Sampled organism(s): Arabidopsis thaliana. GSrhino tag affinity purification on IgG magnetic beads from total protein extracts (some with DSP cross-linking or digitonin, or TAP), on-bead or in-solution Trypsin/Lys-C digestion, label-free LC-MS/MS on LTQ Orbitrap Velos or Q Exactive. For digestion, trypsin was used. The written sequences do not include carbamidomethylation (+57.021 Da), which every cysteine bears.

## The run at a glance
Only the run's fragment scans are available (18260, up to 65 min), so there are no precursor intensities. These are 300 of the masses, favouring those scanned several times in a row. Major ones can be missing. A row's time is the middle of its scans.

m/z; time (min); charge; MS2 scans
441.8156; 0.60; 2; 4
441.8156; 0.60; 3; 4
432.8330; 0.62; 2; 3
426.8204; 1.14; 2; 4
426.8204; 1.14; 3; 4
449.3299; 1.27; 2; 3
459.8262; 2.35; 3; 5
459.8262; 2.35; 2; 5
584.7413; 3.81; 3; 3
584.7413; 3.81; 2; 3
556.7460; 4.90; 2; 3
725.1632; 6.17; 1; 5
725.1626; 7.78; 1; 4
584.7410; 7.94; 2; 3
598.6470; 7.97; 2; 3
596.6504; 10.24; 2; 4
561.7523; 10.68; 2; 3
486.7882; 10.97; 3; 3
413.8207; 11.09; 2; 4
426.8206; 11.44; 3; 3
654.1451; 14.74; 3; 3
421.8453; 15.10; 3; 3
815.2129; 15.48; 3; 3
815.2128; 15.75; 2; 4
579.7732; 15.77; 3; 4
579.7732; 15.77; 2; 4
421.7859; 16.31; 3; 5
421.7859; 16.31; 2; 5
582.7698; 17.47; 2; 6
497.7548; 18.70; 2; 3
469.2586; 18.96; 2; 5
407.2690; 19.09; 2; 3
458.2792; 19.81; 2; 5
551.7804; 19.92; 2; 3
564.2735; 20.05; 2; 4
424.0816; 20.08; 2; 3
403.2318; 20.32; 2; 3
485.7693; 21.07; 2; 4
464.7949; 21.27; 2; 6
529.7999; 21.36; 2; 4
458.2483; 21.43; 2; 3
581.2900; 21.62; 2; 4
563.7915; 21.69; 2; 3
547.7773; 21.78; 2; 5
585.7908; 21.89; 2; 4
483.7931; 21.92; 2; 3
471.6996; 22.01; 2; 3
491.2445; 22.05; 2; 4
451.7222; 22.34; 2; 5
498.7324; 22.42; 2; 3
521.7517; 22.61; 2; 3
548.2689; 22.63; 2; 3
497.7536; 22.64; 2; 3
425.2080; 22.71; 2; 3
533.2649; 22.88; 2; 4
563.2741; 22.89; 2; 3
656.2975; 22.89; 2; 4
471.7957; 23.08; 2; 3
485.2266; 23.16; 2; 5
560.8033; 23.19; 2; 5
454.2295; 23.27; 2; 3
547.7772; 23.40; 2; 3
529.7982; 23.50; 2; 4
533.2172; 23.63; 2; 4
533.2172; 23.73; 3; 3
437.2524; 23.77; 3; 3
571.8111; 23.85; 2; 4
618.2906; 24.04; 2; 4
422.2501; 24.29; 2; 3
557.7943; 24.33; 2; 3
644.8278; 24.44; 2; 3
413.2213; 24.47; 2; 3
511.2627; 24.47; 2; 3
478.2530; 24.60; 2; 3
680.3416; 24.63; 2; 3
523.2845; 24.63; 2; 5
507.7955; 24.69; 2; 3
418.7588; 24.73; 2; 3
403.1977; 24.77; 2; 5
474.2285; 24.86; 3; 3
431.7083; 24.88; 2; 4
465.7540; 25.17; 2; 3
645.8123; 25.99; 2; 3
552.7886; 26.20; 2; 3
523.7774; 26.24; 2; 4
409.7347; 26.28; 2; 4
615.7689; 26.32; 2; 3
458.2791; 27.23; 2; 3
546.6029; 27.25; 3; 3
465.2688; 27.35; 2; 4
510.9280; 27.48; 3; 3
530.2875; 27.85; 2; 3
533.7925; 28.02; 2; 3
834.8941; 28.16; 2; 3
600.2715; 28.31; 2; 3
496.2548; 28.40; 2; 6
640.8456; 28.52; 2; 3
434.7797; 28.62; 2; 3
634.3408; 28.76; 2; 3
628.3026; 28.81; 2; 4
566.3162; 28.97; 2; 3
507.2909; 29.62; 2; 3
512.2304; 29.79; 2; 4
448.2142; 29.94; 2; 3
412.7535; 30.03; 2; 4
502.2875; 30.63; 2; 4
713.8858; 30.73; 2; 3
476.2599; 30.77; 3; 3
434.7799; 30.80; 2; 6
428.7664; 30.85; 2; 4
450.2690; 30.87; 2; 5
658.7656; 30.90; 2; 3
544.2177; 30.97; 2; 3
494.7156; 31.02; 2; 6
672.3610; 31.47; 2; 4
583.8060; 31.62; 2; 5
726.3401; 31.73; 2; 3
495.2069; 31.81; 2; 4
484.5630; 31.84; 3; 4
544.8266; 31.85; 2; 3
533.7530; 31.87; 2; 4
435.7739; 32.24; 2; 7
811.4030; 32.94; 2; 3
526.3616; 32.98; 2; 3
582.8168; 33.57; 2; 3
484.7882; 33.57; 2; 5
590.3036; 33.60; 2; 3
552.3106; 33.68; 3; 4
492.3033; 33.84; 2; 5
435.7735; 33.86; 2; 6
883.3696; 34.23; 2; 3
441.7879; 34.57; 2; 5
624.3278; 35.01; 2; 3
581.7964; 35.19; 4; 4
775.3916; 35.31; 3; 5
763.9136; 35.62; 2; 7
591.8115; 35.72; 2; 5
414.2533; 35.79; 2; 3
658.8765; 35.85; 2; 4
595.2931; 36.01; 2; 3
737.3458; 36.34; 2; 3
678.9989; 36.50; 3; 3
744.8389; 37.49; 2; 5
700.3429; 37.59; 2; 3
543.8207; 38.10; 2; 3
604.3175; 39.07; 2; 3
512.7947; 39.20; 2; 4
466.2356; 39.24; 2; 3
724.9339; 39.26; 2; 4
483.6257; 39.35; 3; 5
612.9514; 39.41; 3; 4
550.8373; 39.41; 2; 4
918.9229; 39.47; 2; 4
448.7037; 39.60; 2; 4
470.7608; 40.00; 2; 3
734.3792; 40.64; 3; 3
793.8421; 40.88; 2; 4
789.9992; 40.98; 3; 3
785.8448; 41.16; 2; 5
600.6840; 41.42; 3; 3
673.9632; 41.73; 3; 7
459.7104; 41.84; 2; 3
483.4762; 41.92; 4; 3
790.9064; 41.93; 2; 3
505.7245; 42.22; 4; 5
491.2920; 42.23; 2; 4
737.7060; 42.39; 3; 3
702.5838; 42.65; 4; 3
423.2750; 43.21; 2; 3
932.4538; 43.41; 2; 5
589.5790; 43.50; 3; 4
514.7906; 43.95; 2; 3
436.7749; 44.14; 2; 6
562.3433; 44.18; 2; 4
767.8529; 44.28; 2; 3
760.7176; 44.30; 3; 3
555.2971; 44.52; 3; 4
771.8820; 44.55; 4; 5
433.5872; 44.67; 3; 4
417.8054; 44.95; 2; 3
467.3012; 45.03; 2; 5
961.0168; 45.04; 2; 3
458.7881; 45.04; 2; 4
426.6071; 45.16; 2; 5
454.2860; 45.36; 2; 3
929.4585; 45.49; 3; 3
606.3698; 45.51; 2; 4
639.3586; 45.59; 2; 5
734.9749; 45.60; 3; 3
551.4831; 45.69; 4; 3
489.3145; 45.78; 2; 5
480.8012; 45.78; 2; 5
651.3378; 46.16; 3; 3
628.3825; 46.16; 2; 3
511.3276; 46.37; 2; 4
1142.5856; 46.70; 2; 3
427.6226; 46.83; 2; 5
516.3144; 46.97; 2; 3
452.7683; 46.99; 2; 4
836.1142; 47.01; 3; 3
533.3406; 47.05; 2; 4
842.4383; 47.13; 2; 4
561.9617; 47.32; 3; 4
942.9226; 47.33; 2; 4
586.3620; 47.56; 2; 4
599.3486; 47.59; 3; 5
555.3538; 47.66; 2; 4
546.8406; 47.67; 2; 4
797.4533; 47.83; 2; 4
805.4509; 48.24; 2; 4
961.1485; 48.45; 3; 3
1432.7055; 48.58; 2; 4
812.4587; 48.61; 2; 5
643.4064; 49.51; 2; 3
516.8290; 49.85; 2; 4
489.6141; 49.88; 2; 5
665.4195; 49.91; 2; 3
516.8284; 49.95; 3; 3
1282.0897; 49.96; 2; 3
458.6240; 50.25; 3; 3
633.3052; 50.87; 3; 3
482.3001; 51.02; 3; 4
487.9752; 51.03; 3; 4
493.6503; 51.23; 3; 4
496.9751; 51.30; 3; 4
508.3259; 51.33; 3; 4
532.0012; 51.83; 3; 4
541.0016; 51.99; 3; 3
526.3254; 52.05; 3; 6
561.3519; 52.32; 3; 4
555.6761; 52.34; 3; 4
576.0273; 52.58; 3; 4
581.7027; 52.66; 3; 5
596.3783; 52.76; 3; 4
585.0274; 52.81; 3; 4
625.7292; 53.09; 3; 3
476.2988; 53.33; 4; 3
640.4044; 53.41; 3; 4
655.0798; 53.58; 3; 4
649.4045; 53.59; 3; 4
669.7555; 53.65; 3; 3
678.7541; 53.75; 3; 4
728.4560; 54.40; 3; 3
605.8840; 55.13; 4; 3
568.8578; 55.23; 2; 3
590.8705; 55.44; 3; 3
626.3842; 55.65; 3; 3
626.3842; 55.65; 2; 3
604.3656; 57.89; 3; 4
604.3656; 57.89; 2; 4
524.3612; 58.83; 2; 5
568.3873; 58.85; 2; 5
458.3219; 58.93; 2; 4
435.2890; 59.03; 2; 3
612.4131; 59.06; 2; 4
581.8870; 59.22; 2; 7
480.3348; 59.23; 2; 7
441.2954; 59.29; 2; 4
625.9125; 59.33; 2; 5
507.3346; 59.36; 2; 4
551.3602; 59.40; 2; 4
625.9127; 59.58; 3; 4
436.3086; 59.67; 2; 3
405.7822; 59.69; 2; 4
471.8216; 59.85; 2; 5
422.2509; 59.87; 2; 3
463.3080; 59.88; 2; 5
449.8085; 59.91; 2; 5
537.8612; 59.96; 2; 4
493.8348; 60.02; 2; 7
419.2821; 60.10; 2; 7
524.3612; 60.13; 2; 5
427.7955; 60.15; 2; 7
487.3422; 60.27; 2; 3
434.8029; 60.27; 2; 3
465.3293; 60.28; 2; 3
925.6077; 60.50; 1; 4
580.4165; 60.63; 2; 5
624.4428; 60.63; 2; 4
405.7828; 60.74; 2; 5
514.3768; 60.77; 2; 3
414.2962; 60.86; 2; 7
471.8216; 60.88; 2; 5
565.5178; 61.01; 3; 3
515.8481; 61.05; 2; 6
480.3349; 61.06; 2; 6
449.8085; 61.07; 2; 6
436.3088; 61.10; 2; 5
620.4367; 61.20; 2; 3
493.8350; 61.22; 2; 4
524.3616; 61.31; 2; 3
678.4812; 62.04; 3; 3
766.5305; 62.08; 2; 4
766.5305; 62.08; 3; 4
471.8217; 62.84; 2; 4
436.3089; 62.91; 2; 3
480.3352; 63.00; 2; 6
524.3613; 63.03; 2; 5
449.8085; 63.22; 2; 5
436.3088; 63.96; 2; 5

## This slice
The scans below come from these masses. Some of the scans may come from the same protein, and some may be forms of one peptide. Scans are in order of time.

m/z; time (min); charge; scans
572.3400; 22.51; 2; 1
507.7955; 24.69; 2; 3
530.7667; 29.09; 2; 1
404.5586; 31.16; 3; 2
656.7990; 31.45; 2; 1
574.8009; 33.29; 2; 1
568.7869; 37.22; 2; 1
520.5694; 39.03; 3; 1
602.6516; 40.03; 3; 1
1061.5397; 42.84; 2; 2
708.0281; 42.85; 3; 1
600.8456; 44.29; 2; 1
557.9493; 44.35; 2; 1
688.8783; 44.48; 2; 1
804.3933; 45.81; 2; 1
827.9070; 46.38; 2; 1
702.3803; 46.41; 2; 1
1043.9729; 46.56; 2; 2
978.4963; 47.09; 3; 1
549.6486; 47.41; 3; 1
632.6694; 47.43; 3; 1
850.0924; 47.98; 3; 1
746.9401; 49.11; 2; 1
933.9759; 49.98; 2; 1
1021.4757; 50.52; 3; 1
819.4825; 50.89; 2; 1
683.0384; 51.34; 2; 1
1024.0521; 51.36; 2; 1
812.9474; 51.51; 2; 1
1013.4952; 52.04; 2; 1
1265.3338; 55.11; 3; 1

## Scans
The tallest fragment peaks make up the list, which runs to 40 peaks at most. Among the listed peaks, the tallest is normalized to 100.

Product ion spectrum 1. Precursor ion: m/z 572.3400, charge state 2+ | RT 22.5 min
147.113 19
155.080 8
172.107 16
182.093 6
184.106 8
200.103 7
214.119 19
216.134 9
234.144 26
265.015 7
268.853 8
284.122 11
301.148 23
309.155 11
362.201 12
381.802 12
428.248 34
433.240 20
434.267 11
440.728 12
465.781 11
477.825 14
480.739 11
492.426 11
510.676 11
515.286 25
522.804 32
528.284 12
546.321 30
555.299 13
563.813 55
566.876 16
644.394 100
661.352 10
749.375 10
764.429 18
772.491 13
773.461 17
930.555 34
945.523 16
Top hit: VNSAKPISLSK (99%)
Fragment annotation:
- y1, 147.113
- y2, 234.144
- y4, 434.267
- y6, 644.394
- y7, 772.491
- y9, 930.555
- y9^2+, 465.781
- y10^2+, 522.804
- b2, 214.119
- b3, 301.148
- y2-18, 216.134
- b3-17, 284.122

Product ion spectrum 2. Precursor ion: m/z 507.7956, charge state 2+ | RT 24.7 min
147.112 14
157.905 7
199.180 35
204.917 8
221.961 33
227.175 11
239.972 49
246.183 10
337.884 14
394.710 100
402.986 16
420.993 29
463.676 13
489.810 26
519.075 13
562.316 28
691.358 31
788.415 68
Top hit: LIPESTQVK (99%)
Fragment annotation:
- y1, 147.112
- y2, 246.183
- y5, 562.316
- y6, 691.358
- y7, 788.415
- y7^2+, 394.710
- b2, 227.175
- a2, 199.180

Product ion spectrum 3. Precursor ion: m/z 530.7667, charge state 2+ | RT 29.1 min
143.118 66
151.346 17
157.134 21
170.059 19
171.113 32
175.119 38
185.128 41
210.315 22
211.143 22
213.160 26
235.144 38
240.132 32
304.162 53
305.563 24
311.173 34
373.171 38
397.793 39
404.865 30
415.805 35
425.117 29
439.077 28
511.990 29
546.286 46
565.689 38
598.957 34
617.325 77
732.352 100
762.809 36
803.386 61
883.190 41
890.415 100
Top hit: GLSADAIEER (99%)
Fragment annotation:
- y1, 175.119
- y2, 304.162
- y4, 546.286
- y5, 617.325
- y6, 732.352
- y7, 803.386
- y8, 890.415
- b2, 171.113
- b3-18, 240.132
- b4-18, 311.173
- a2, 143.118
- internal-AI-28, 157.134
- internal-AI, 185.128

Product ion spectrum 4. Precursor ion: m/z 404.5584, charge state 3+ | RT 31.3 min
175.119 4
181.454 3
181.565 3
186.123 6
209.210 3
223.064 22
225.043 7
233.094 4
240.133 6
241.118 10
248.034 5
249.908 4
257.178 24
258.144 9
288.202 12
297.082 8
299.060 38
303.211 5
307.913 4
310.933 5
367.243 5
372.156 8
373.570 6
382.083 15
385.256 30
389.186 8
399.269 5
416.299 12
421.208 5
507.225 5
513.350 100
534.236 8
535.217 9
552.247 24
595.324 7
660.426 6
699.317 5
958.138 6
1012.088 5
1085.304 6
Top hit: KEMYFPIRK (99%)
Fragment annotation:
- y2, 303.211
- y3, 416.299
- y4, 513.350
- y4^2+, 257.178
- y5, 660.426
- b2, 258.144
- b3, 389.186
- b4, 552.247
- b5, 699.317
- y3-17, 399.269
- b2-18, 240.133
- b2-17, 241.118
- b3-17, 372.156
- b4-18, 534.236
- b4-17, 535.217
- internal-PIR, 367.243

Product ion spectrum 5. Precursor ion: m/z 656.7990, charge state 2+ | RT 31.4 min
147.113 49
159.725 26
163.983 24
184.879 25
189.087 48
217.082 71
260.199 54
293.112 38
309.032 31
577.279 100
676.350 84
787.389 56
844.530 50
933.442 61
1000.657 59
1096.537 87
Top hit: TDYEQVSDDIK (99%)
Fragment annotation:
- y1, 147.113
- y2, 260.199
- y5, 577.279
- y6, 676.350
- y8, 933.442
- y9, 1096.537
- b2, 217.082
- y7-17, 787.389
- a2, 189.087
- internal-YE, 293.112

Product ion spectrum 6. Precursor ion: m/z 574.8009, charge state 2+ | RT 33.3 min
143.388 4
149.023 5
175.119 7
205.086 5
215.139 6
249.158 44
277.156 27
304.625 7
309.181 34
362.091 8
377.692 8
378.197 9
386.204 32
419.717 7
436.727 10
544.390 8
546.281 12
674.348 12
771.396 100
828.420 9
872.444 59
Top hit: YLTPQEIER (99%)
Fragment annotation:
- y1, 175.119
- y4, 546.281
- y5, 674.348
- y6, 771.396
- y6^2+, 386.204
- y7, 872.444
- y7^2+, 436.727
- b2, 277.156
- b3, 378.197
- y6-17^2+, 377.692
- b7-17, 828.420
- a2, 249.158
- internal-LT, 215.139

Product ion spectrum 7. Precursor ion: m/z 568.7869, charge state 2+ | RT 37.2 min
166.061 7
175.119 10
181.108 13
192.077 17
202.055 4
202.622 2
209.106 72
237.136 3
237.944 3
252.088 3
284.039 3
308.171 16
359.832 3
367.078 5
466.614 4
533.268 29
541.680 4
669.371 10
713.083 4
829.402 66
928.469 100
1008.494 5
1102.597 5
Top hit: AHVCSFFIR (99%)
Fragment annotation:
- y1, 175.119
- y5, 669.371
- y6, 829.402
- y7, 928.469
- y8^2+, 533.268
- b2, 209.106
- b3, 308.171
- a2, 181.108
- internal-HV, 237.136

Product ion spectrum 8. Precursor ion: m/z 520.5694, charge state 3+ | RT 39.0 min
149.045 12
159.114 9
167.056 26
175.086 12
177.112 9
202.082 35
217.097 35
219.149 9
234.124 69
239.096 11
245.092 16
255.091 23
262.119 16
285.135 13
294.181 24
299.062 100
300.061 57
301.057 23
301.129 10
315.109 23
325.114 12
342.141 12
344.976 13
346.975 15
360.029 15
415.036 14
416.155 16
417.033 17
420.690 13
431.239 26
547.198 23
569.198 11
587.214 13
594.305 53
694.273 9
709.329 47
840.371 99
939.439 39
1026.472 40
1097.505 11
Top hit: NFSNASVMDYHFK (99%)
Fragment annotation:
- y2, 294.181
- y3, 431.239
- y4, 594.305
- y5, 709.329
- y6, 840.371
- y6^2+, 420.690
- y7, 939.439
- y8, 1026.472
- y9, 1097.505
- b2, 262.119
- b2-17, 245.092
- a2, 234.124
- internal-SN, 202.082
- internal-HF, 285.135
- internal-YH, 301.129
- internal-DYH, 416.155
- internal-MDYH, 547.198

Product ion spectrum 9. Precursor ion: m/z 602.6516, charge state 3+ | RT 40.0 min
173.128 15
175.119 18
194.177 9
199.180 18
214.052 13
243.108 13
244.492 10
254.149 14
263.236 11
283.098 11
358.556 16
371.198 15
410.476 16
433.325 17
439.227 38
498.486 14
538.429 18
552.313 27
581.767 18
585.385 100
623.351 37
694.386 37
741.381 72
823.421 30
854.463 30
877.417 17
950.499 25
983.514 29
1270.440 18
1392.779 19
Top hit: LIRENDLEEAALYTR (99%)
Fragment annotation:
- y1, 175.119
- y3, 439.227
- y4, 552.313
- y5, 623.351
- y6, 694.386
- y7, 823.421
- b6, 741.381
- b6^2+, 371.198
- b7, 854.463
- b8, 983.514
- a2, 199.180

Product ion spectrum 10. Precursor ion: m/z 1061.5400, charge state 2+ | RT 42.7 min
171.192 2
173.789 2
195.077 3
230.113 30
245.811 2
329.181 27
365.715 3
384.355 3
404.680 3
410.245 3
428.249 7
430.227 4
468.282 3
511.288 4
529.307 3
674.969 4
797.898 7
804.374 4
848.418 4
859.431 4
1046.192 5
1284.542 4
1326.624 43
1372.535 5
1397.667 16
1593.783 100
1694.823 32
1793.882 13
Top hit: TQVVTPVAPLSQQAGYFCR (90%)
Fragment annotation:
- y11, 1326.624
- y12, 1397.667
- y14, 1593.783
- y15, 1694.823
- y16, 1793.882
- b2, 230.113
- b3, 329.181
- b4, 428.249
- b5-18, 511.288

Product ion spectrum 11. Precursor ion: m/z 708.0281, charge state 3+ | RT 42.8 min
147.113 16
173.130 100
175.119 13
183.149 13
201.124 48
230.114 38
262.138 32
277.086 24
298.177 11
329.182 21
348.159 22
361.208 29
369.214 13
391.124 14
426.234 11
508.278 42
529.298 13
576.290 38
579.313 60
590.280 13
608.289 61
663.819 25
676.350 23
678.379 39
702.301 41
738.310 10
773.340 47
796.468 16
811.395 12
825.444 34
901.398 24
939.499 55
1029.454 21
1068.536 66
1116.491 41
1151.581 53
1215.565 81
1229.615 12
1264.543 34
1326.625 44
Same neutral mass as scan 10, in a different charge state and at about the same time. Recurring here: that scan's b2, b3 and y11.
Top hit: TQVVTPVAPLSQQAGYFCR (99%)
Fragment annotation:
- y1, 175.119
- y5, 702.301
- y6, 773.340
- y7, 901.398
- y8, 1029.454
- y9, 1116.491
- y11, 1326.625
- y11^2+, 663.819
- b2, 230.114
- b3, 329.182
- b5, 529.298
- internal-VTP, 298.177
- internal-TPVA, 369.214
- internal-PLSQ, 426.234
Probable co-eluting peptide: TVM[Oxidation]ENFVAFVDK [z=2] - y1 147.113, b2 201.124, y2 262.138, b3 348.159, y3 361.208, y4 508.278, y5 579.313, y6 678.379, b6 738.310, y8 939.499, y9 1068.536, y10 1215.565

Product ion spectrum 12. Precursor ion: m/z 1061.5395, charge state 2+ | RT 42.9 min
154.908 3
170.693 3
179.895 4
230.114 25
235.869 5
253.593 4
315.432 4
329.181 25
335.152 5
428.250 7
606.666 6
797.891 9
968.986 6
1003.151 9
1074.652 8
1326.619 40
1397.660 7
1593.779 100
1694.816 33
The same precursor as scan 10 and at about the same time. The peaks in common include that scan's b2, b3, b4, y11, y12, y14 and y15.
Top hit: TQVVTPVAPLSQQAGYFCR (90%)
Fragment annotation:
- y2, 335.152
- y11, 1326.619
- y12, 1397.660
- y14, 1593.779
- y15, 1694.816
- b2, 230.114
- b3, 329.181
- b4, 428.250

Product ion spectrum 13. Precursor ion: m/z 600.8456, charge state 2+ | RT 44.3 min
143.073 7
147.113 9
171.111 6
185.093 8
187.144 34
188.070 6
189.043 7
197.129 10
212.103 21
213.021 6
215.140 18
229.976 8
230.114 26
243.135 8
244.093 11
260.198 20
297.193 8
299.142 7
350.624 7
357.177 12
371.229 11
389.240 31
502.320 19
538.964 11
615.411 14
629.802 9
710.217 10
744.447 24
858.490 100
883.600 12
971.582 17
Top hit: GATLNELIELK (99%)
Fragment annotation:
- y1, 147.113
- y2, 260.198
- y3, 389.240
- y4, 502.320
- y5, 615.411
- y6, 744.447
- y7, 858.490
- y8, 971.582
- b3, 230.114
- y3-18, 371.229
- b3-18, 212.103
- internal-TL-28, 187.144
- internal-TL-18, 197.129
- internal-TL, 215.140
- internal-EL, 243.135
- internal-NE, 244.093
- internal-LNE, 357.177

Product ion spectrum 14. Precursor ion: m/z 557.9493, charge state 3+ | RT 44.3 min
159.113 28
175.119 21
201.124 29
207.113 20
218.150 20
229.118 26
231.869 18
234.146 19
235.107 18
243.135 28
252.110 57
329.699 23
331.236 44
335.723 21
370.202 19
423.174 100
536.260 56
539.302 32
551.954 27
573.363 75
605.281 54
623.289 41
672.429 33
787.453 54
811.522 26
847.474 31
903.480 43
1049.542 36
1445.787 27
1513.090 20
Top hit: HNGNISFDDVIEIAK (99%)
Fragment annotation:
- y2, 218.150
- y3, 331.236
- y5, 573.363
- y6, 672.429
- y7, 787.453
- y9, 1049.542
- b2, 252.110
- b4, 423.174
- b5, 536.260
- b6, 623.289
- y2-17, 201.124
- b6-18, 605.281
- parent-18^3+, 551.954
- internal-SF-28, 207.113
- internal-SF, 235.107
- internal-IE, 243.135

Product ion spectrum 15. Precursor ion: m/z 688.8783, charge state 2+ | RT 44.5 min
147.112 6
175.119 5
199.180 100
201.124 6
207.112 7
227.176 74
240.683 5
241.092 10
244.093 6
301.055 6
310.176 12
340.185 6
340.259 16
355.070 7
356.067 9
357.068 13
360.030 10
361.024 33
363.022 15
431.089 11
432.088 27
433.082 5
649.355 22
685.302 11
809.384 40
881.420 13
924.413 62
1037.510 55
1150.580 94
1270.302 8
Top hit: IILLDCPLEYK (99%)
Fragment annotation:
- y1, 147.112
- y2, 310.176
- y5, 649.355
- y6, 809.384
- y7, 924.413
- y9, 1150.580
- b2, 227.176
- b3, 340.259
- a2, 199.180
- internal-PLE, 340.185

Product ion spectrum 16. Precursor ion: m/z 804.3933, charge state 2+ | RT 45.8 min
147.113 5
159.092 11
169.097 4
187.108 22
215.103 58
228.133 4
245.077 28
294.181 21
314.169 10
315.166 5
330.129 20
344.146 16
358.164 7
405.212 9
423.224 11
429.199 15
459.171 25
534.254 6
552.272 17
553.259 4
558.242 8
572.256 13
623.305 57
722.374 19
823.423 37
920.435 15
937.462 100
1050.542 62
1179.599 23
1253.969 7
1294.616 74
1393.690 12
Top hit: VDVDELNTVAEEFK (99%)
Fragment annotation:
- y1, 147.113
- y2, 294.181
- y3, 423.224
- y4, 552.272
- y5, 623.305
- y6, 722.374
- y7, 823.423
- y8, 937.462
- y9, 1050.542
- y10, 1179.599
- y11, 1294.616
- y12, 1393.690
- b2, 215.103
- b3, 314.169
- b4, 429.199
- b5, 558.242
- y3-18, 405.212
- y4-18, 534.254
- y8-17, 920.435
- a2, 187.108
- internal-LN, 228.133
- internal-DE, 245.077
- internal-NTV, 315.166
- internal-DVD, 330.129
- internal-VDE, 344.146
- internal-DEL, 358.164
- internal-DVDE, 459.171

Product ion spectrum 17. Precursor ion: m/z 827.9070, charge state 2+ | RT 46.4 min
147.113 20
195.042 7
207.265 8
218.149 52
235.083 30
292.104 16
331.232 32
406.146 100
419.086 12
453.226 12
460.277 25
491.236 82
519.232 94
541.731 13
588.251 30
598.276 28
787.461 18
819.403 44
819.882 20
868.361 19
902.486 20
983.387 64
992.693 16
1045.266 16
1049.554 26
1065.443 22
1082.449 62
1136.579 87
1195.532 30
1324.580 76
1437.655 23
Relative to scan 14, the neutral mass is about 17.03 Da lighter. The peaks in common include that scan's y2, y3, y7 and y9. Moved by the same mass: that scan's b2 to 235.083, b4 to 406.146, b5 to 519.232.
Top hit: HN[Ammonia-loss]GNISFDDVIEIAK (70%)
Fragment annotation:
- y1, 147.113
- y2, 218.149
- y3, 331.232
- y4, 460.277
- y7, 787.461
- y8, 902.486
- y9, 1049.554
- y10, 1136.579
- b2, 235.083
- b3, 292.104
- b4, 406.146
- b5, 519.232
- b8, 868.361
- b9, 983.387
- b10, 1082.449
- b10^2+, 541.731
- b11, 1195.532
- b11^2+, 598.276
- b12, 1324.580
- b13, 1437.655
- b6-18, 588.251
- b10-17, 1065.443
- a5, 491.236
- parent-17^2+, 819.403

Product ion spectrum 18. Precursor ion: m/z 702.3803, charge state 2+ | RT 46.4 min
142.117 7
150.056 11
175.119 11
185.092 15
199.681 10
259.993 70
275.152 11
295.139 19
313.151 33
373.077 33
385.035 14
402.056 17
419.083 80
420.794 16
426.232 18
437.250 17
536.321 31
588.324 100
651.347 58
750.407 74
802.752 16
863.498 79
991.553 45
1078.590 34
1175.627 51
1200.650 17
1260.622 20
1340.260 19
Top hit: LDPSQIVDVYVR (99%)
Fragment annotation:
- y1, 175.119
- y3, 437.250
- y4, 536.321
- y5, 651.347
- y6, 750.407
- y7, 863.498
- y8, 991.553
- y9, 1078.590
- y10, 1175.627
- y10^2+, 588.324
- internal-PS, 185.092
- internal-PSQ-18, 295.139
- internal-PSQ, 313.151
- internal-PSQI, 426.232

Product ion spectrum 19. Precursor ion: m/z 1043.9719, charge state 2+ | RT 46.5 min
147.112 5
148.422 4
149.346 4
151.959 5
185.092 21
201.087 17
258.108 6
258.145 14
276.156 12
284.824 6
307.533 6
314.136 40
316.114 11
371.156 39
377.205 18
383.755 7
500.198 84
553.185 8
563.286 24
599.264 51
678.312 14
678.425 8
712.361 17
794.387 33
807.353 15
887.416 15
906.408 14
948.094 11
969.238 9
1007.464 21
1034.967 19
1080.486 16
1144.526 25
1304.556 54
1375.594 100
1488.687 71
Top hit: [Acetyl]-AAEGEVIACHTVEDWTEK (99%)
Fragment annotation:
- y1, 147.112
- y2, 276.156
- y3, 377.205
- y4, 563.286
- y5, 678.312
- y6, 807.353
- y7, 906.408
- y8, 1007.464
- y9, 1144.526
- y10, 1304.556
- y11, 1375.594
- y12, 1488.687
- y13^2+, 794.387
- y15^2+, 887.416
- b2, 185.092
- b3, 314.136
- b4, 371.156
- b5, 500.198
- b6, 599.264
- b7, 712.361
- b10, 1080.486
- y2-18, 258.145
- parent-18^2+, 1034.967
- internal-AE, 201.087
- internal-AEG, 258.108
- internal-EGE, 316.114

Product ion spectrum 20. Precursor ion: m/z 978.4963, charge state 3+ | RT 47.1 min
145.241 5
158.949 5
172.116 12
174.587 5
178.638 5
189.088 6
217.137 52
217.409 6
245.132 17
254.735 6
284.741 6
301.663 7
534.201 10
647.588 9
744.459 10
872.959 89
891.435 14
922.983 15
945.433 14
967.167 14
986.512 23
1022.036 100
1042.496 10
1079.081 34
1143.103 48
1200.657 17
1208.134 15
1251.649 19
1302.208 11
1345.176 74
Top hit: MISTSEEIAQVGTISAN[Deamidated]GDREIGELIAK (55%)
Fragment annotation:
- y11, 1200.657
- y17^2+, 872.959
- y19^2+, 986.512
- y20^2+, 1022.036
- y22^2+, 1143.103
- y26^2+, 1345.176
- b2, 245.132
- a2, 217.137
- internal-ST, 189.088

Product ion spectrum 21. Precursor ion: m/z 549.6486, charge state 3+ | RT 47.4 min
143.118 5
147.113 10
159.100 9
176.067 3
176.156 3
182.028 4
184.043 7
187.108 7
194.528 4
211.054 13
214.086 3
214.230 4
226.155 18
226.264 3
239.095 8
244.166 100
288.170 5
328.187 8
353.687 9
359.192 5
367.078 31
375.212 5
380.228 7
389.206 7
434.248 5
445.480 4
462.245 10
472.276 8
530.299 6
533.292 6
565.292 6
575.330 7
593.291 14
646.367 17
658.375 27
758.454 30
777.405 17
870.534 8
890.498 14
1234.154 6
Top hit: MPLNHLALVSVLDPK (99%)
Fragment annotation:
- y1, 147.113
- y2, 244.166
- y3, 359.192
- y4, 472.276
- y6, 658.375
- y8, 870.534
- y14^2+, 758.454
- b5, 593.291
- b6^2+, 353.687
- b7, 777.405
- b7^2+, 389.206
- b8, 890.498
- y2-18, 226.155
- a5, 565.292
- internal-VS, 187.108
- internal-VLD, 328.187
- internal-PLNH, 462.245
- internal-PLNHL, 575.330
- internal-PLNHLA, 646.367

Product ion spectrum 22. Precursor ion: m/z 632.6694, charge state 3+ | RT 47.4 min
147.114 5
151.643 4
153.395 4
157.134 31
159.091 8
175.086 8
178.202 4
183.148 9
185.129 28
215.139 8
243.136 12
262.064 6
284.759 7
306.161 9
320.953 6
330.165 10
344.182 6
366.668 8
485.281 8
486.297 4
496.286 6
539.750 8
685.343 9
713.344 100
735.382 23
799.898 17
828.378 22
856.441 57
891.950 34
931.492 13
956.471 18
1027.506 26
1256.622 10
Top hit: LALETIDLAKDPYFMR (99%)
Fragment annotation:
- y2, 306.161
- y5, 713.344
- y6, 828.378
- y7, 956.471
- y8, 1027.506
- y12^2+, 735.382
- y13^2+, 799.898
- y14^2+, 856.441
- y15^2+, 891.950
- b2, 185.129
- a2, 157.134
- internal-TI, 215.139
- internal-LE, 243.136
- internal-TID, 330.165
- internal-LET, 344.182

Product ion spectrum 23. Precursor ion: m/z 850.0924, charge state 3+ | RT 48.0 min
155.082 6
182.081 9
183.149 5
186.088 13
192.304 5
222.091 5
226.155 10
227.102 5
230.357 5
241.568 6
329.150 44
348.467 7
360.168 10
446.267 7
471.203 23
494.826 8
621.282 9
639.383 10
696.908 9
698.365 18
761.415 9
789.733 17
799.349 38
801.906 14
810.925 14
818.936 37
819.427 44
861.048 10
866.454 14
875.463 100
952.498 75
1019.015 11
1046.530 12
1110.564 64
Top hit: KPETEIKPLQLDEDLPGMGQFY (90%)
Fragment annotation:
- y1, 182.081
- y2, 329.150
- y7, 799.349
- b2, 226.155
- b6, 698.365
- b11^2+, 639.383
- b13^2+, 761.415
- b14^2+, 818.936
- b15^2+, 875.463
- b17^2+, 952.498
- b19^2+, 1046.530
- b20^2+, 1110.564
- b15-18^2+, 866.454
- internal-PG, 155.082
- internal-GQ, 186.088
- internal-PE, 227.102
- internal-PGMGQ, 471.203

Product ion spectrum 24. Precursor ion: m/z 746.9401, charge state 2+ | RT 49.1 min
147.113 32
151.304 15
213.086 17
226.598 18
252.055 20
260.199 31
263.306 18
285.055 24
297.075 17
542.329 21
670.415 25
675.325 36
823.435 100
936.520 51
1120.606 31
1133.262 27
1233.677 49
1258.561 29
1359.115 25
Top hit: [Gln->pyro-Glu]-QRVELVDLPSLIK (90%)
Fragment annotation:
- y1, 147.113
- y2, 260.199
- b7, 823.435
- b8, 936.520
- b10, 1120.606
- b11, 1233.677

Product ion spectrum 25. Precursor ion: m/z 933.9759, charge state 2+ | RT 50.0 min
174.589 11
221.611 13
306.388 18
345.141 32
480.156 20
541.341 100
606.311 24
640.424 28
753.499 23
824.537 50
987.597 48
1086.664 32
Top hit: TQDCFEVYALVPGLVR (90%)
Fragment annotation:
- y5, 541.341
- y6, 640.424
- y7, 753.499
- y8, 824.537
- y9, 987.597
- y10, 1086.664
- b3, 345.141

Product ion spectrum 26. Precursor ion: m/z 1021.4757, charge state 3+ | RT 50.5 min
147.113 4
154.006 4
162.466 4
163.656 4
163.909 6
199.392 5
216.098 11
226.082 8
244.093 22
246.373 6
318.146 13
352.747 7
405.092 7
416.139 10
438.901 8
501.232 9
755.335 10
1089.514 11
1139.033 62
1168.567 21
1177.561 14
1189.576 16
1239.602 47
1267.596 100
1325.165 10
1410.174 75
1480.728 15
Top hit: NEGDLGTVVDEEEELQKEIQETAEETK (90%)
Fragment annotation:
- y1, 147.113
- y10, 1177.561
- y18^2+, 1089.514
- y19^2+, 1139.033
- y22^2+, 1267.596
- y25^2+, 1410.174
- b2, 244.093
- b4, 416.139
- b2-18, 226.082
- a2, 216.098

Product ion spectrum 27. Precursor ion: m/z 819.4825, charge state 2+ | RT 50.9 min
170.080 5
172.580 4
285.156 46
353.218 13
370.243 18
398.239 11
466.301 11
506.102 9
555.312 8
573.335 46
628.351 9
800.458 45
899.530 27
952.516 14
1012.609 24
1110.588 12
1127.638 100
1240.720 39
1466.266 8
Top hit: LGNLIDLVNLPSTLR (99%)
Fragment annotation:
- y5, 573.335
- y7, 800.458
- y8, 899.530
- y9, 1012.609
- y10, 1127.638
- y11, 1240.720
- b3, 285.156
- b4, 398.239
- y10-18^2+, 555.312
- a4, 370.243

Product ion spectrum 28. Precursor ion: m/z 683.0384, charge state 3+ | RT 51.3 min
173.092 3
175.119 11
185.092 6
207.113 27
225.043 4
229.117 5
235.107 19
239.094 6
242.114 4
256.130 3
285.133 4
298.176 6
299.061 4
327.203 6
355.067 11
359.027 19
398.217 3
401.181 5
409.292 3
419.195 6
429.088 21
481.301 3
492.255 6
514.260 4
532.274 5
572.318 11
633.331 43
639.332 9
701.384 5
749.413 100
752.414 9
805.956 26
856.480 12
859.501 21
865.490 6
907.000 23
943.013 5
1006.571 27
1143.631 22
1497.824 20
Top hit: YATTLPSGIHFLIPFVDR (99%)
Fragment annotation:
- y1, 175.119
- y5, 633.331
- y7, 859.501
- y8, 1006.571
- y9, 1143.631
- y9^2+, 572.318
- y13, 1497.824
- y13^2+, 749.413
- y14^2+, 805.956
- y15^2+, 856.480
- y16^2+, 907.000
- b2, 235.107
- b4-18, 419.195
- b5-18, 532.274
- a2, 207.113
- internal-AT, 173.092
- internal-PS, 185.092
- internal-PSG, 242.114
- internal-HF, 285.133
- internal-LPS, 298.176
- internal-IHF, 398.217
- internal-PSGIH, 492.255

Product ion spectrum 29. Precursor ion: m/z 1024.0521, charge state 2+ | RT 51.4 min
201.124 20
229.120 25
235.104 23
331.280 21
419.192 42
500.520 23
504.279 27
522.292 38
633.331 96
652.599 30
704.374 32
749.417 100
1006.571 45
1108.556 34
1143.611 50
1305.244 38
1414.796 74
Same neutral mass as scan 28, in a different charge state and at about the same time. Shared peaks include scan 28's b2, y5, y8, y9 and y13^2+.
Top hit: YATTLPSGIHFLIPFVDR (90%)
Fragment annotation:
- y5, 633.331
- y8, 1006.571
- y9, 1143.611
- y13^2+, 749.417
- b2, 235.104
- b13, 1414.796
- b4-18, 419.192

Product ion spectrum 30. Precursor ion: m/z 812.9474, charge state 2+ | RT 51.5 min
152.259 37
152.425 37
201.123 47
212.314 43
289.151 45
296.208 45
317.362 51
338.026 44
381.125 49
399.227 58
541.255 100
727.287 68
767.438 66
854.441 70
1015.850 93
Top hit: SLMLNIVSLLPHCK (90%)
Fragment annotation:
- y4, 541.255
- y6, 767.438
- y7, 854.441
- b2, 201.123

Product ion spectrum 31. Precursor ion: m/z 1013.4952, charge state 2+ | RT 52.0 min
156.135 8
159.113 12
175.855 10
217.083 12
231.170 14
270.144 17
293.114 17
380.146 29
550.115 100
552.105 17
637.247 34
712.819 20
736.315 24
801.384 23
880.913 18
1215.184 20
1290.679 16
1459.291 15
Top hit: TDYEQVSDDIKELATSVI (90%)
Fragment annotation:
- y2, 231.170
- y12, 1290.679
- b2, 217.083
- b3, 380.146
- b5, 637.247
- b6, 736.315

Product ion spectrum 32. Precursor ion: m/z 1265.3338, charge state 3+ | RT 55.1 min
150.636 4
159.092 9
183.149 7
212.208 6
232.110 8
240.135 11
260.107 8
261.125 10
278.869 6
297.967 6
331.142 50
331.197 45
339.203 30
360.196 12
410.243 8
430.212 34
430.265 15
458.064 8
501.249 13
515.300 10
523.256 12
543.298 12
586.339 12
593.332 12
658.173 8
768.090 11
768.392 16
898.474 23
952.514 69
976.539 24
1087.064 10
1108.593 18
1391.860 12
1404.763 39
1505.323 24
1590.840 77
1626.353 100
Top hit: GLCVIAGNISPIDVITHLPILCEEAGVPYVYVPSK (90%)
Fragment annotation:
- y3, 331.197
- y4, 430.265
- y5, 593.332
- y8, 952.514
- y10, 1108.593
- y27^2+, 1505.323
- y29^2+, 1590.840
- y30^2+, 1626.353
- b3, 331.142
- b4, 430.212
- b5, 543.298
- b9, 898.474
- a5, 515.300
- internal-CV-28, 232.110
- internal-CV, 260.107
- internal-PY, 261.125
- internal-PYVY, 523.256

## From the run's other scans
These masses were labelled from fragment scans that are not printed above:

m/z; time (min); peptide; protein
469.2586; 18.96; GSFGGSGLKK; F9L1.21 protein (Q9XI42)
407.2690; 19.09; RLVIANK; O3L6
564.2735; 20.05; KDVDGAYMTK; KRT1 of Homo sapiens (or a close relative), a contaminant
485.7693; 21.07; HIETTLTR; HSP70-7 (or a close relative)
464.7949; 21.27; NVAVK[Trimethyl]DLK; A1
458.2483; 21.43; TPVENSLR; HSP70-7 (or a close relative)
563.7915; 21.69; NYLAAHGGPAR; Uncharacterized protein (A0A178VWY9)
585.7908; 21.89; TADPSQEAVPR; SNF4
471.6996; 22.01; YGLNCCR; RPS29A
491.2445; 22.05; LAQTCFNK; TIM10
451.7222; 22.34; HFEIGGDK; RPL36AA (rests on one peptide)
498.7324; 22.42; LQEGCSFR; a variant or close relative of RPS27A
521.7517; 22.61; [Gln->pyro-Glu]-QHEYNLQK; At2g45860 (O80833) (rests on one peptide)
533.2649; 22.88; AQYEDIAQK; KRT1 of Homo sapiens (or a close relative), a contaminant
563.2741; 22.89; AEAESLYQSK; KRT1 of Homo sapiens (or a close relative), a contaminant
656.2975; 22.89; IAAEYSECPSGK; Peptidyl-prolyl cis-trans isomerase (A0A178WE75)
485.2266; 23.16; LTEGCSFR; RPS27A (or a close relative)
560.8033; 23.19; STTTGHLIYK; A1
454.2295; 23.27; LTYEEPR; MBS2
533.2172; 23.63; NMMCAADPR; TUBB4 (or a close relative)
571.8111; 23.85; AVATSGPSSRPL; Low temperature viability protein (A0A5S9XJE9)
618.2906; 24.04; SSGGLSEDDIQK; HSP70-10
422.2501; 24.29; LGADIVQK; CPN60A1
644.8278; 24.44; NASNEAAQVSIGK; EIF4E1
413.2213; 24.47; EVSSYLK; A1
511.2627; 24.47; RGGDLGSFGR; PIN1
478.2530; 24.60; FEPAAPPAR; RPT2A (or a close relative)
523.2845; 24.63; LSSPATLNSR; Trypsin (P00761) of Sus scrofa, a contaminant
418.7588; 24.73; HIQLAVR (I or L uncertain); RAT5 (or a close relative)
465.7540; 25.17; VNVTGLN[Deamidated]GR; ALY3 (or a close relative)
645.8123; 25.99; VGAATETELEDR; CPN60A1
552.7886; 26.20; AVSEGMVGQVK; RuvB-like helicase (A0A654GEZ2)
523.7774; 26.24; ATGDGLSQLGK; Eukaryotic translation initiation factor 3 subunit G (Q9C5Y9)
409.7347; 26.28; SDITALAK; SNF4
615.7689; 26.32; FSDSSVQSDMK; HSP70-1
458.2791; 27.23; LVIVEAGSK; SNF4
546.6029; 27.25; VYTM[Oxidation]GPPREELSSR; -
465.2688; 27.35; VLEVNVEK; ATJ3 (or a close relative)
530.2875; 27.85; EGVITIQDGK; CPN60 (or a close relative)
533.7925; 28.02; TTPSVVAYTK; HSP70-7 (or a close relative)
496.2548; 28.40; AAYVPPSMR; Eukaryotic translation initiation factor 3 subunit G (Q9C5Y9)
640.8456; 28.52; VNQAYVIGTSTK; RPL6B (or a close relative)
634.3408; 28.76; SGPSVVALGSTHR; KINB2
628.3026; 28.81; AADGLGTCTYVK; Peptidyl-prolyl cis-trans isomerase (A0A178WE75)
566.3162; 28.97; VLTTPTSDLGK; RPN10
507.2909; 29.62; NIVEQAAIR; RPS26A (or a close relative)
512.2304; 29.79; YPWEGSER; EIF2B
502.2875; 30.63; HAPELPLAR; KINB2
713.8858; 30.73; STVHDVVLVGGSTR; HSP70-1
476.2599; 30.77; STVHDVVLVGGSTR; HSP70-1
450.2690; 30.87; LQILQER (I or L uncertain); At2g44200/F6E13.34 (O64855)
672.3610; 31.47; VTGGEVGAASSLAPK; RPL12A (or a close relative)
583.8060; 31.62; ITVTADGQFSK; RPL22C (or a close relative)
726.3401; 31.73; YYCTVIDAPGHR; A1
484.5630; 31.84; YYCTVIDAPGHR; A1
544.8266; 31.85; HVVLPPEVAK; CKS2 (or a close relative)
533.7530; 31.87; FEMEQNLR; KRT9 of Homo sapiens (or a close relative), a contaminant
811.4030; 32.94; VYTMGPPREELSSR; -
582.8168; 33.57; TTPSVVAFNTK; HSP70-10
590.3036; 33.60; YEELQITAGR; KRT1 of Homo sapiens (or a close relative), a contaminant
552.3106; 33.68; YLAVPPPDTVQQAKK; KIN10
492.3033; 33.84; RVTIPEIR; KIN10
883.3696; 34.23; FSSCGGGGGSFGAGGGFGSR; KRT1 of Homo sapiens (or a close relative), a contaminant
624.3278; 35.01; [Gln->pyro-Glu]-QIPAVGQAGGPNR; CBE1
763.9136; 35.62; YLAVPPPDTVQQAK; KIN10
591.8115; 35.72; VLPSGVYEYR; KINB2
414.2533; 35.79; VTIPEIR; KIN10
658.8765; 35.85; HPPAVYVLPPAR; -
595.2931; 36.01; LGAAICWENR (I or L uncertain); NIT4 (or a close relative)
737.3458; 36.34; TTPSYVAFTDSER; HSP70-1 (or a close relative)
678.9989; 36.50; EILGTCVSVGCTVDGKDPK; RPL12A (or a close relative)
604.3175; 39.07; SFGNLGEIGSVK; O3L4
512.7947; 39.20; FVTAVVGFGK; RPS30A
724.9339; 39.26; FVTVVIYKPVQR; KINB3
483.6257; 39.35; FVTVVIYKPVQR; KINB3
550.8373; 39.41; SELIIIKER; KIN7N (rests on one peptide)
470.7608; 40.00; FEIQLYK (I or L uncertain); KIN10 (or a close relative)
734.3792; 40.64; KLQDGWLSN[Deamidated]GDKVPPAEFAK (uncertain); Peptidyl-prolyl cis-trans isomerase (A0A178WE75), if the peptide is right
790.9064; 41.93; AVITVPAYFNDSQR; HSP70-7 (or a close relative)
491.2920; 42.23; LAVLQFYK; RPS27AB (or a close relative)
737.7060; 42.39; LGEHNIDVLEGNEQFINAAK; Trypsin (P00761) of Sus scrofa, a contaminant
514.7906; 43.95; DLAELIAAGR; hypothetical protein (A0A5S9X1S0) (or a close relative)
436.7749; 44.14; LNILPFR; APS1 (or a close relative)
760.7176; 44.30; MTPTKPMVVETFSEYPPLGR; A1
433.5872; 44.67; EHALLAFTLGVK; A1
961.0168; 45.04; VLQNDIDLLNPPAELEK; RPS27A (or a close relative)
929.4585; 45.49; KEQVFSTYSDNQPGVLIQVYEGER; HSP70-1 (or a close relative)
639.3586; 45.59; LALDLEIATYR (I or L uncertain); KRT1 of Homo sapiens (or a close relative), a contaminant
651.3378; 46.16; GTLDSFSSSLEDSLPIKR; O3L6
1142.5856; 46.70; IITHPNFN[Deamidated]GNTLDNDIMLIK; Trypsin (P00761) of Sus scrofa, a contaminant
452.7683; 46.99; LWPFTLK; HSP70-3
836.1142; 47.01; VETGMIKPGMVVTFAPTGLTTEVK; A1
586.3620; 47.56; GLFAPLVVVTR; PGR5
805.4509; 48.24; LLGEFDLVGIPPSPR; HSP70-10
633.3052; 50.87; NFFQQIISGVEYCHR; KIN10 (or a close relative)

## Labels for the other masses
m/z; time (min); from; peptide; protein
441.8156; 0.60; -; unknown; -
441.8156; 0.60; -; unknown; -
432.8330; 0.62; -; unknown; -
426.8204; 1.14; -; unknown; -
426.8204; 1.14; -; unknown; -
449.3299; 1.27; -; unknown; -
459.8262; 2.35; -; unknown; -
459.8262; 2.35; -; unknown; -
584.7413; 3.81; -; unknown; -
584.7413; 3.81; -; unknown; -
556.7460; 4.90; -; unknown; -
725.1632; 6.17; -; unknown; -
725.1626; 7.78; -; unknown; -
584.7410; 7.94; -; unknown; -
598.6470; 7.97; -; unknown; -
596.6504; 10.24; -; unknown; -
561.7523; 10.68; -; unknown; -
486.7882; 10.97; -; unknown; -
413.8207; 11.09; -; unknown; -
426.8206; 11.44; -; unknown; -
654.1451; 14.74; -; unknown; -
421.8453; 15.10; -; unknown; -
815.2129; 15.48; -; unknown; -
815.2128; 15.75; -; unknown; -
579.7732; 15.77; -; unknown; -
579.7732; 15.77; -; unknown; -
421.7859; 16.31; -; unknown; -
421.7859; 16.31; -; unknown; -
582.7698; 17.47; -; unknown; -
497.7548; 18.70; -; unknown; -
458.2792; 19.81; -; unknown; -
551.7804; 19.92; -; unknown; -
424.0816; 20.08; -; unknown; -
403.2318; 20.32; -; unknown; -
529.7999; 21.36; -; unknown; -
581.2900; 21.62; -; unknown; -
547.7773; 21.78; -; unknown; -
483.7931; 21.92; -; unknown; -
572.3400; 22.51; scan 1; VNSAKPISLSK; Uncharacterized protein (A0MDK9)
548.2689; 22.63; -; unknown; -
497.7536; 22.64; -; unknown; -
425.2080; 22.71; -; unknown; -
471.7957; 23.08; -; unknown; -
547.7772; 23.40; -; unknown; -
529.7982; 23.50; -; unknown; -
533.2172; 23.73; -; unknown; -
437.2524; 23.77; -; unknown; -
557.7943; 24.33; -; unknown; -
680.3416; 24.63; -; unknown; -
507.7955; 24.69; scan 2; LIPESTQVK; TIC22L
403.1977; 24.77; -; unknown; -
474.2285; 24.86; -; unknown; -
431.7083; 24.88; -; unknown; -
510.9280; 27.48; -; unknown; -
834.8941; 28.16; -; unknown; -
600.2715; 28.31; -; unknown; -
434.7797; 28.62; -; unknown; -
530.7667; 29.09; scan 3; GLSADAIEER; TIC22L
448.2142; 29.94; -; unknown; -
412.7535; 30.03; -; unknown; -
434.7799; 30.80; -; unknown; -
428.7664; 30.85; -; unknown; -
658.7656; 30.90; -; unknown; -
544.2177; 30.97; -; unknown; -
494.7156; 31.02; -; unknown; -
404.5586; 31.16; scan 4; KEMYFPIRK; RPL35A (or a close relative)
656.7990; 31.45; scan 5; TDYEQVSDDIK; At5g08180
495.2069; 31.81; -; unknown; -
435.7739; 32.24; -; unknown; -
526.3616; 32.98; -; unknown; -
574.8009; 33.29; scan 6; YLTPQEIER; hypothetical protein (A0A384LFU6)
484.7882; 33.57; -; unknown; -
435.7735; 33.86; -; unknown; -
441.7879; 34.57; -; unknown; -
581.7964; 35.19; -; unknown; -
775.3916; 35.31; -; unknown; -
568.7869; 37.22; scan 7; AHVCSFFIR; At1g07360
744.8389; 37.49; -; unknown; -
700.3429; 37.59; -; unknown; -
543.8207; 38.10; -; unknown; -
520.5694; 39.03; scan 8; NFSNASVMDYHFK; Expressed protein (Q9SJL4)
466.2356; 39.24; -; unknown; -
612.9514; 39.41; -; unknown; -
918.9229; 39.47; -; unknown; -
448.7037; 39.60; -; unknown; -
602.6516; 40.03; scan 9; LIRENDLEEAALYTR; EMB1796
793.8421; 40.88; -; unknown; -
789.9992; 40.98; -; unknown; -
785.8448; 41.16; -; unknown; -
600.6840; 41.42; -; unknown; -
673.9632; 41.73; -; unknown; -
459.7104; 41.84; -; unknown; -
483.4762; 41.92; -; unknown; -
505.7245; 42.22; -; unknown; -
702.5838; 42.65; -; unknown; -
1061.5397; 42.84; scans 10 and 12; TQVVTPVAPLSQQAGYFCR; U1-type domain-containing protein (A0A384LKV1)
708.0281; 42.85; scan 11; TQVVTPVAPLSQQAGYFCR; U1-type domain-containing protein (A0A384LKV1)
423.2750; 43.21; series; likely an ethoxylated polymer, one of a series 44.026 Da apart in neutral mass; -
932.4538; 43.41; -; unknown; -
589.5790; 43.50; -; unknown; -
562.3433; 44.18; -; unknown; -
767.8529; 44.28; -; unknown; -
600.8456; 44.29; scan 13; GATLNELIELK; BRIX1-2 (or a close relative)
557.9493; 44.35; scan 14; HNGNISFDDVIEIAK; RPL12C
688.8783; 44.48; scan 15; IILLDCPLEYK; CCT3
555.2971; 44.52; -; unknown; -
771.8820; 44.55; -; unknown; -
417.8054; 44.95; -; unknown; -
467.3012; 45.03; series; likely an ethoxylated polymer, one of a series 44.026 Da apart in neutral mass; -
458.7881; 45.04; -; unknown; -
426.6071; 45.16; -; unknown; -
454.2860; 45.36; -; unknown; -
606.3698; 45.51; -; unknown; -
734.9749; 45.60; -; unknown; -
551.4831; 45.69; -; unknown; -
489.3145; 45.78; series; likely an ethoxylated polymer, one of a series 44.026 Da apart in neutral mass; -
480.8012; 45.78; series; likely an ethoxylated polymer, one of a series 44.026 Da apart in neutral mass; -
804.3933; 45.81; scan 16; VDVDELNTVAEEFK; TRX3
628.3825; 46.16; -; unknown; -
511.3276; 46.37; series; likely an ethoxylated polymer, one of a series 44.026 Da apart in neutral mass; -
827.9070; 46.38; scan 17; HN[Ammonia-loss]GNISFDDVIEIAK (uncertain); RPL12C, if the peptide is right
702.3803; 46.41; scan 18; LDPSQIVDVYVR; RPL12A (or a close relative)
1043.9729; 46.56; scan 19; [Acetyl]-AAEGEVIACHTVEDWTEK; TRX3
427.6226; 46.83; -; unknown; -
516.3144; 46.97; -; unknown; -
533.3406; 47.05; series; likely an ethoxylated polymer, one of a series 44.026 Da apart in neutral mass; -
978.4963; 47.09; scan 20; MISTSEEIAQVGTISAN[Deamidated]GDREIGELIAK (uncertain); At2g33210, if the peptide is right
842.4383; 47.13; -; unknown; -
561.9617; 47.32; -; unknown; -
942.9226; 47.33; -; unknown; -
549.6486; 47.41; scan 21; MPLNHLALVSVLDPK; F28J7.13
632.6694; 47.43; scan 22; LALETIDLAKDPYFMR; hypothetical protein (A0A7G2EEZ1)
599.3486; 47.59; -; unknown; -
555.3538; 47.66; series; likely an ethoxylated polymer, one of a series 44.026 Da apart in neutral mass; -
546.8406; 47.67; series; likely an ethoxylated polymer, one of a series 44.026 Da apart in neutral mass; -
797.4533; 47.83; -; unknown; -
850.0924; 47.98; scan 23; KPETEIKPLQLDEDLPGMGQFY; Expressed protein (Q9SJL4)
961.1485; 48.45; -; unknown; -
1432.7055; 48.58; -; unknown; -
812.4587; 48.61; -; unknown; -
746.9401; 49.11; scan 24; [Gln->pyro-Glu]-QRVELVDLPSLIK; DM2 domain-containing protein (A0A178UX52)
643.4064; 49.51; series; likely an ethoxylated polymer, one of a series 44.026 Da apart in neutral mass; -
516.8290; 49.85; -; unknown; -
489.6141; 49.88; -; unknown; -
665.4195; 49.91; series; likely an ethoxylated polymer, one of a series 44.026 Da apart in neutral mass; -
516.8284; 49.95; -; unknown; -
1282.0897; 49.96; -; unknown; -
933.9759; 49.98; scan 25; TQDCFEVYALVPGLVR; ARID3
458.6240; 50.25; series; likely an ethoxylated polymer, one of a series 44.026 Da apart in neutral mass; -
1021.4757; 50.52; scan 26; NEGDLGTVVDEEEELQKEIQETAEETK; SKIP
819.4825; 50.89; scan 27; LGNLIDLVNLPSTLR; DM2 domain-containing protein (A0A178UX52)
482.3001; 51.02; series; likely an ethoxylated polymer, one of a series 44.026 Da apart in neutral mass; -
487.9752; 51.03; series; likely an ethoxylated polymer, one of a series 44.026 Da apart in neutral mass; -
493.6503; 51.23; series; likely an ethoxylated polymer, one of a series 44.026 Da apart in neutral mass; -
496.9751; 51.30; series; likely an ethoxylated polymer, one of a series 44.026 Da apart in neutral mass; -
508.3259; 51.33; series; likely an ethoxylated polymer, one of a series 44.026 Da apart in neutral mass; -
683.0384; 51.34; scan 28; YATTLPSGIHFLIPFVDR; hypothetical protein (A0A7G2F177)
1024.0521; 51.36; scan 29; YATTLPSGIHFLIPFVDR; hypothetical protein (A0A7G2F177)
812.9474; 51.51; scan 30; SLMLNIVSLLPHCK; BRIX1-2
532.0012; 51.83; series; likely an ethoxylated polymer, one of a series 44.026 Da apart in neutral mass; -
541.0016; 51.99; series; likely an ethoxylated polymer, one of a series 44.026 Da apart in neutral mass; -
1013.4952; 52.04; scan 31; TDYEQVSDDIKELATSVI; At5g08180
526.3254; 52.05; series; likely an ethoxylated polymer, one of a series 44.026 Da apart in neutral mass; -
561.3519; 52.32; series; likely an ethoxylated polymer, one of a series 44.026 Da apart in neutral mass; -
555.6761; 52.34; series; likely an ethoxylated polymer, one of a series 44.026 Da apart in neutral mass; -
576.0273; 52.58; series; likely an ethoxylated polymer, one of a series 44.026 Da apart in neutral mass; -
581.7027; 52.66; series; likely an ethoxylated polymer, one of a series 44.026 Da apart in neutral mass; -
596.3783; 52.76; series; likely an ethoxylated polymer, one of a series 44.026 Da apart in neutral mass; -
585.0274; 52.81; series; likely an ethoxylated polymer, one of a series 44.026 Da apart in neutral mass; -
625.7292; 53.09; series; likely an ethoxylated polymer, one of a series 44.026 Da apart in neutral mass; -
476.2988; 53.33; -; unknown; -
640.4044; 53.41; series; likely an ethoxylated polymer, one of a series 44.026 Da apart in neutral mass; -
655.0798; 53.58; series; likely an ethoxylated polymer, one of a series 44.026 Da apart in neutral mass; -
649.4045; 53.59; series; likely an ethoxylated polymer, one of a series 44.026 Da apart in neutral mass; -
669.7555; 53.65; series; likely an ethoxylated polymer, one of a series 44.026 Da apart in neutral mass; -
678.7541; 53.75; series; likely an ethoxylated polymer, one of a series 44.026 Da apart in neutral mass; -
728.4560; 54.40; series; likely an ethoxylated polymer, one of a series 44.026 Da apart in neutral mass; -
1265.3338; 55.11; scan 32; GLCVIAGNISPIDVITHLPILCEEAGVPYVYVPSK; At5g08180
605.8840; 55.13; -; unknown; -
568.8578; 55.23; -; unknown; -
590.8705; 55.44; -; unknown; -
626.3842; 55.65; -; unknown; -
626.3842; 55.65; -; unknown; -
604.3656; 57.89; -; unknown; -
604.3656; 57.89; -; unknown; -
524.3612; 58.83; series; likely an ethoxylated polymer, one of a series 44.026 Da apart in neutral mass; -
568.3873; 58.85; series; likely an ethoxylated polymer, one of a series 44.026 Da apart in neutral mass; -
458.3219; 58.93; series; likely an ethoxylated polymer, one of a series 44.026 Da apart in neutral mass; -
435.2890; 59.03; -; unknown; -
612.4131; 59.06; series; likely an ethoxylated polymer, one of a series 44.026 Da apart in neutral mass; -
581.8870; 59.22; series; likely an ethoxylated polymer, one of a series 44.026 Da apart in neutral mass; -
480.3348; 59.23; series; likely an ethoxylated polymer, one of a series 44.026 Da apart in neutral mass; -
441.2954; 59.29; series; likely an ethoxylated polymer, one of a series 44.026 Da apart in neutral mass; -
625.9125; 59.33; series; likely an ethoxylated polymer, one of a series 44.026 Da apart in neutral mass; -
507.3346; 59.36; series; likely an ethoxylated polymer, one of a series 44.026 Da apart in neutral mass; -
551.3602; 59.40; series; likely an ethoxylated polymer, one of a series 44.026 Da apart in neutral mass; -
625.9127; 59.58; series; likely an ethoxylated polymer, one of a series 44.026 Da apart in neutral mass; -
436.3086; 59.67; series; likely an ethoxylated polymer, one of a series 44.026 Da apart in neutral mass; -
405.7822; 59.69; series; likely an ethoxylated polymer, one of a series 44.026 Da apart in neutral mass; -
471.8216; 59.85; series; likely an ethoxylated polymer, one of a series 44.026 Da apart in neutral mass; -
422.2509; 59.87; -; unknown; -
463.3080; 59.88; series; likely an ethoxylated polymer, one of a series 44.026 Da apart in neutral mass; -
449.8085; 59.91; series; likely an ethoxylated polymer, one of a series 44.026 Da apart in neutral mass; -
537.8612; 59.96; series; likely an ethoxylated polymer, one of a series 44.026 Da apart in neutral mass; -
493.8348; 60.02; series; likely an ethoxylated polymer, one of a series 44.026 Da apart in neutral mass; -
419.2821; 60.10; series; likely an ethoxylated polymer, one of a series 44.026 Da apart in neutral mass; -
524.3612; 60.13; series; likely an ethoxylated polymer, one of a series 44.026 Da apart in neutral mass; -
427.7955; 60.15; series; likely an ethoxylated polymer, one of a series 44.026 Da apart in neutral mass; -
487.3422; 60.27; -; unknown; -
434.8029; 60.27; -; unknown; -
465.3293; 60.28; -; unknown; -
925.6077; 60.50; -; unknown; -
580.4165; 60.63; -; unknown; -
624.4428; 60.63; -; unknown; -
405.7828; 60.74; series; likely an ethoxylated polymer, one of a series 44.026 Da apart in neutral mass; -
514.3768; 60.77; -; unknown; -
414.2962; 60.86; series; likely an ethoxylated polymer, one of a series 44.026 Da apart in neutral mass; -
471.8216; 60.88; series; likely an ethoxylated polymer, one of a series 44.026 Da apart in neutral mass; -
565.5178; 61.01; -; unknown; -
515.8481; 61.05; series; likely an ethoxylated polymer, one of a series 44.026 Da apart in neutral mass; -
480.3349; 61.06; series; likely an ethoxylated polymer, one of a series 44.026 Da apart in neutral mass; -
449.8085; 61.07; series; likely an ethoxylated polymer, one of a series 44.026 Da apart in neutral mass; -
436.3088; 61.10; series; likely an ethoxylated polymer, one of a series 44.026 Da apart in neutral mass; -
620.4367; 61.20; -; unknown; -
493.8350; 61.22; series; likely an ethoxylated polymer, one of a series 44.026 Da apart in neutral mass; -
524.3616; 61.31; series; likely an ethoxylated polymer, one of a series 44.026 Da apart in neutral mass; -
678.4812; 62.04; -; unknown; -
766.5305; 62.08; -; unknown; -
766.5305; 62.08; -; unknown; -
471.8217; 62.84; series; likely an ethoxylated polymer, one of a series 44.026 Da apart in neutral mass; -
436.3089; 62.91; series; likely an ethoxylated polymer, one of a series 44.026 Da apart in neutral mass; -
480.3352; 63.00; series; likely an ethoxylated polymer, one of a series 44.026 Da apart in neutral mass; -
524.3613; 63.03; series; likely an ethoxylated polymer, one of a series 44.026 Da apart in neutral mass; -
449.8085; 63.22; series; likely an ethoxylated polymer, one of a series 44.026 Da apart in neutral mass; -
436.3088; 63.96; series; likely an ethoxylated polymer, one of a series 44.026 Da apart in neutral mass; -

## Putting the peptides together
- Scans 2 and 3: 2 peptides of Protein TIC 22-like, chloroplastic (TIC22L, F4J469). These scans cover residues 109-118 and 197-205 of its 313 residues.
- Scans 5, 31 and 32: 3 peptides of H/ACA ribonucleoprotein complex subunit 2-like protein (At5g08180, Q9LEY9). These scans cover residues 68-102 and 139-156 of its 156 residues.
- Scans 8 and 23: 2 peptides of Expressed protein (At2g36930, Q9SJL4). These scans cover residues 38-59 and 146-158 of its 198 residues.
- Scans 13 and 30: 2 peptides of Ribosome biogenesis protein BRX1 homolog 2 (BRIX1-2, Q9C928). These scans cover residues 73-86 and 98-108 of its 320 residues. 1 of the peptides could also come from a close relative.
- Scans 16 and 19: 2 peptides of Thioredoxin H3 (TRX3, Q42403). These scans cover residues 2-19 and 64-77 of its 118 residues.
- Scans 24 and 27: 2 peptides of DM2 domain-containing protein (AXX17_At4g30960, A0A178UX52). These scans cover residues 17-31 and 80-92 of its 106 residues.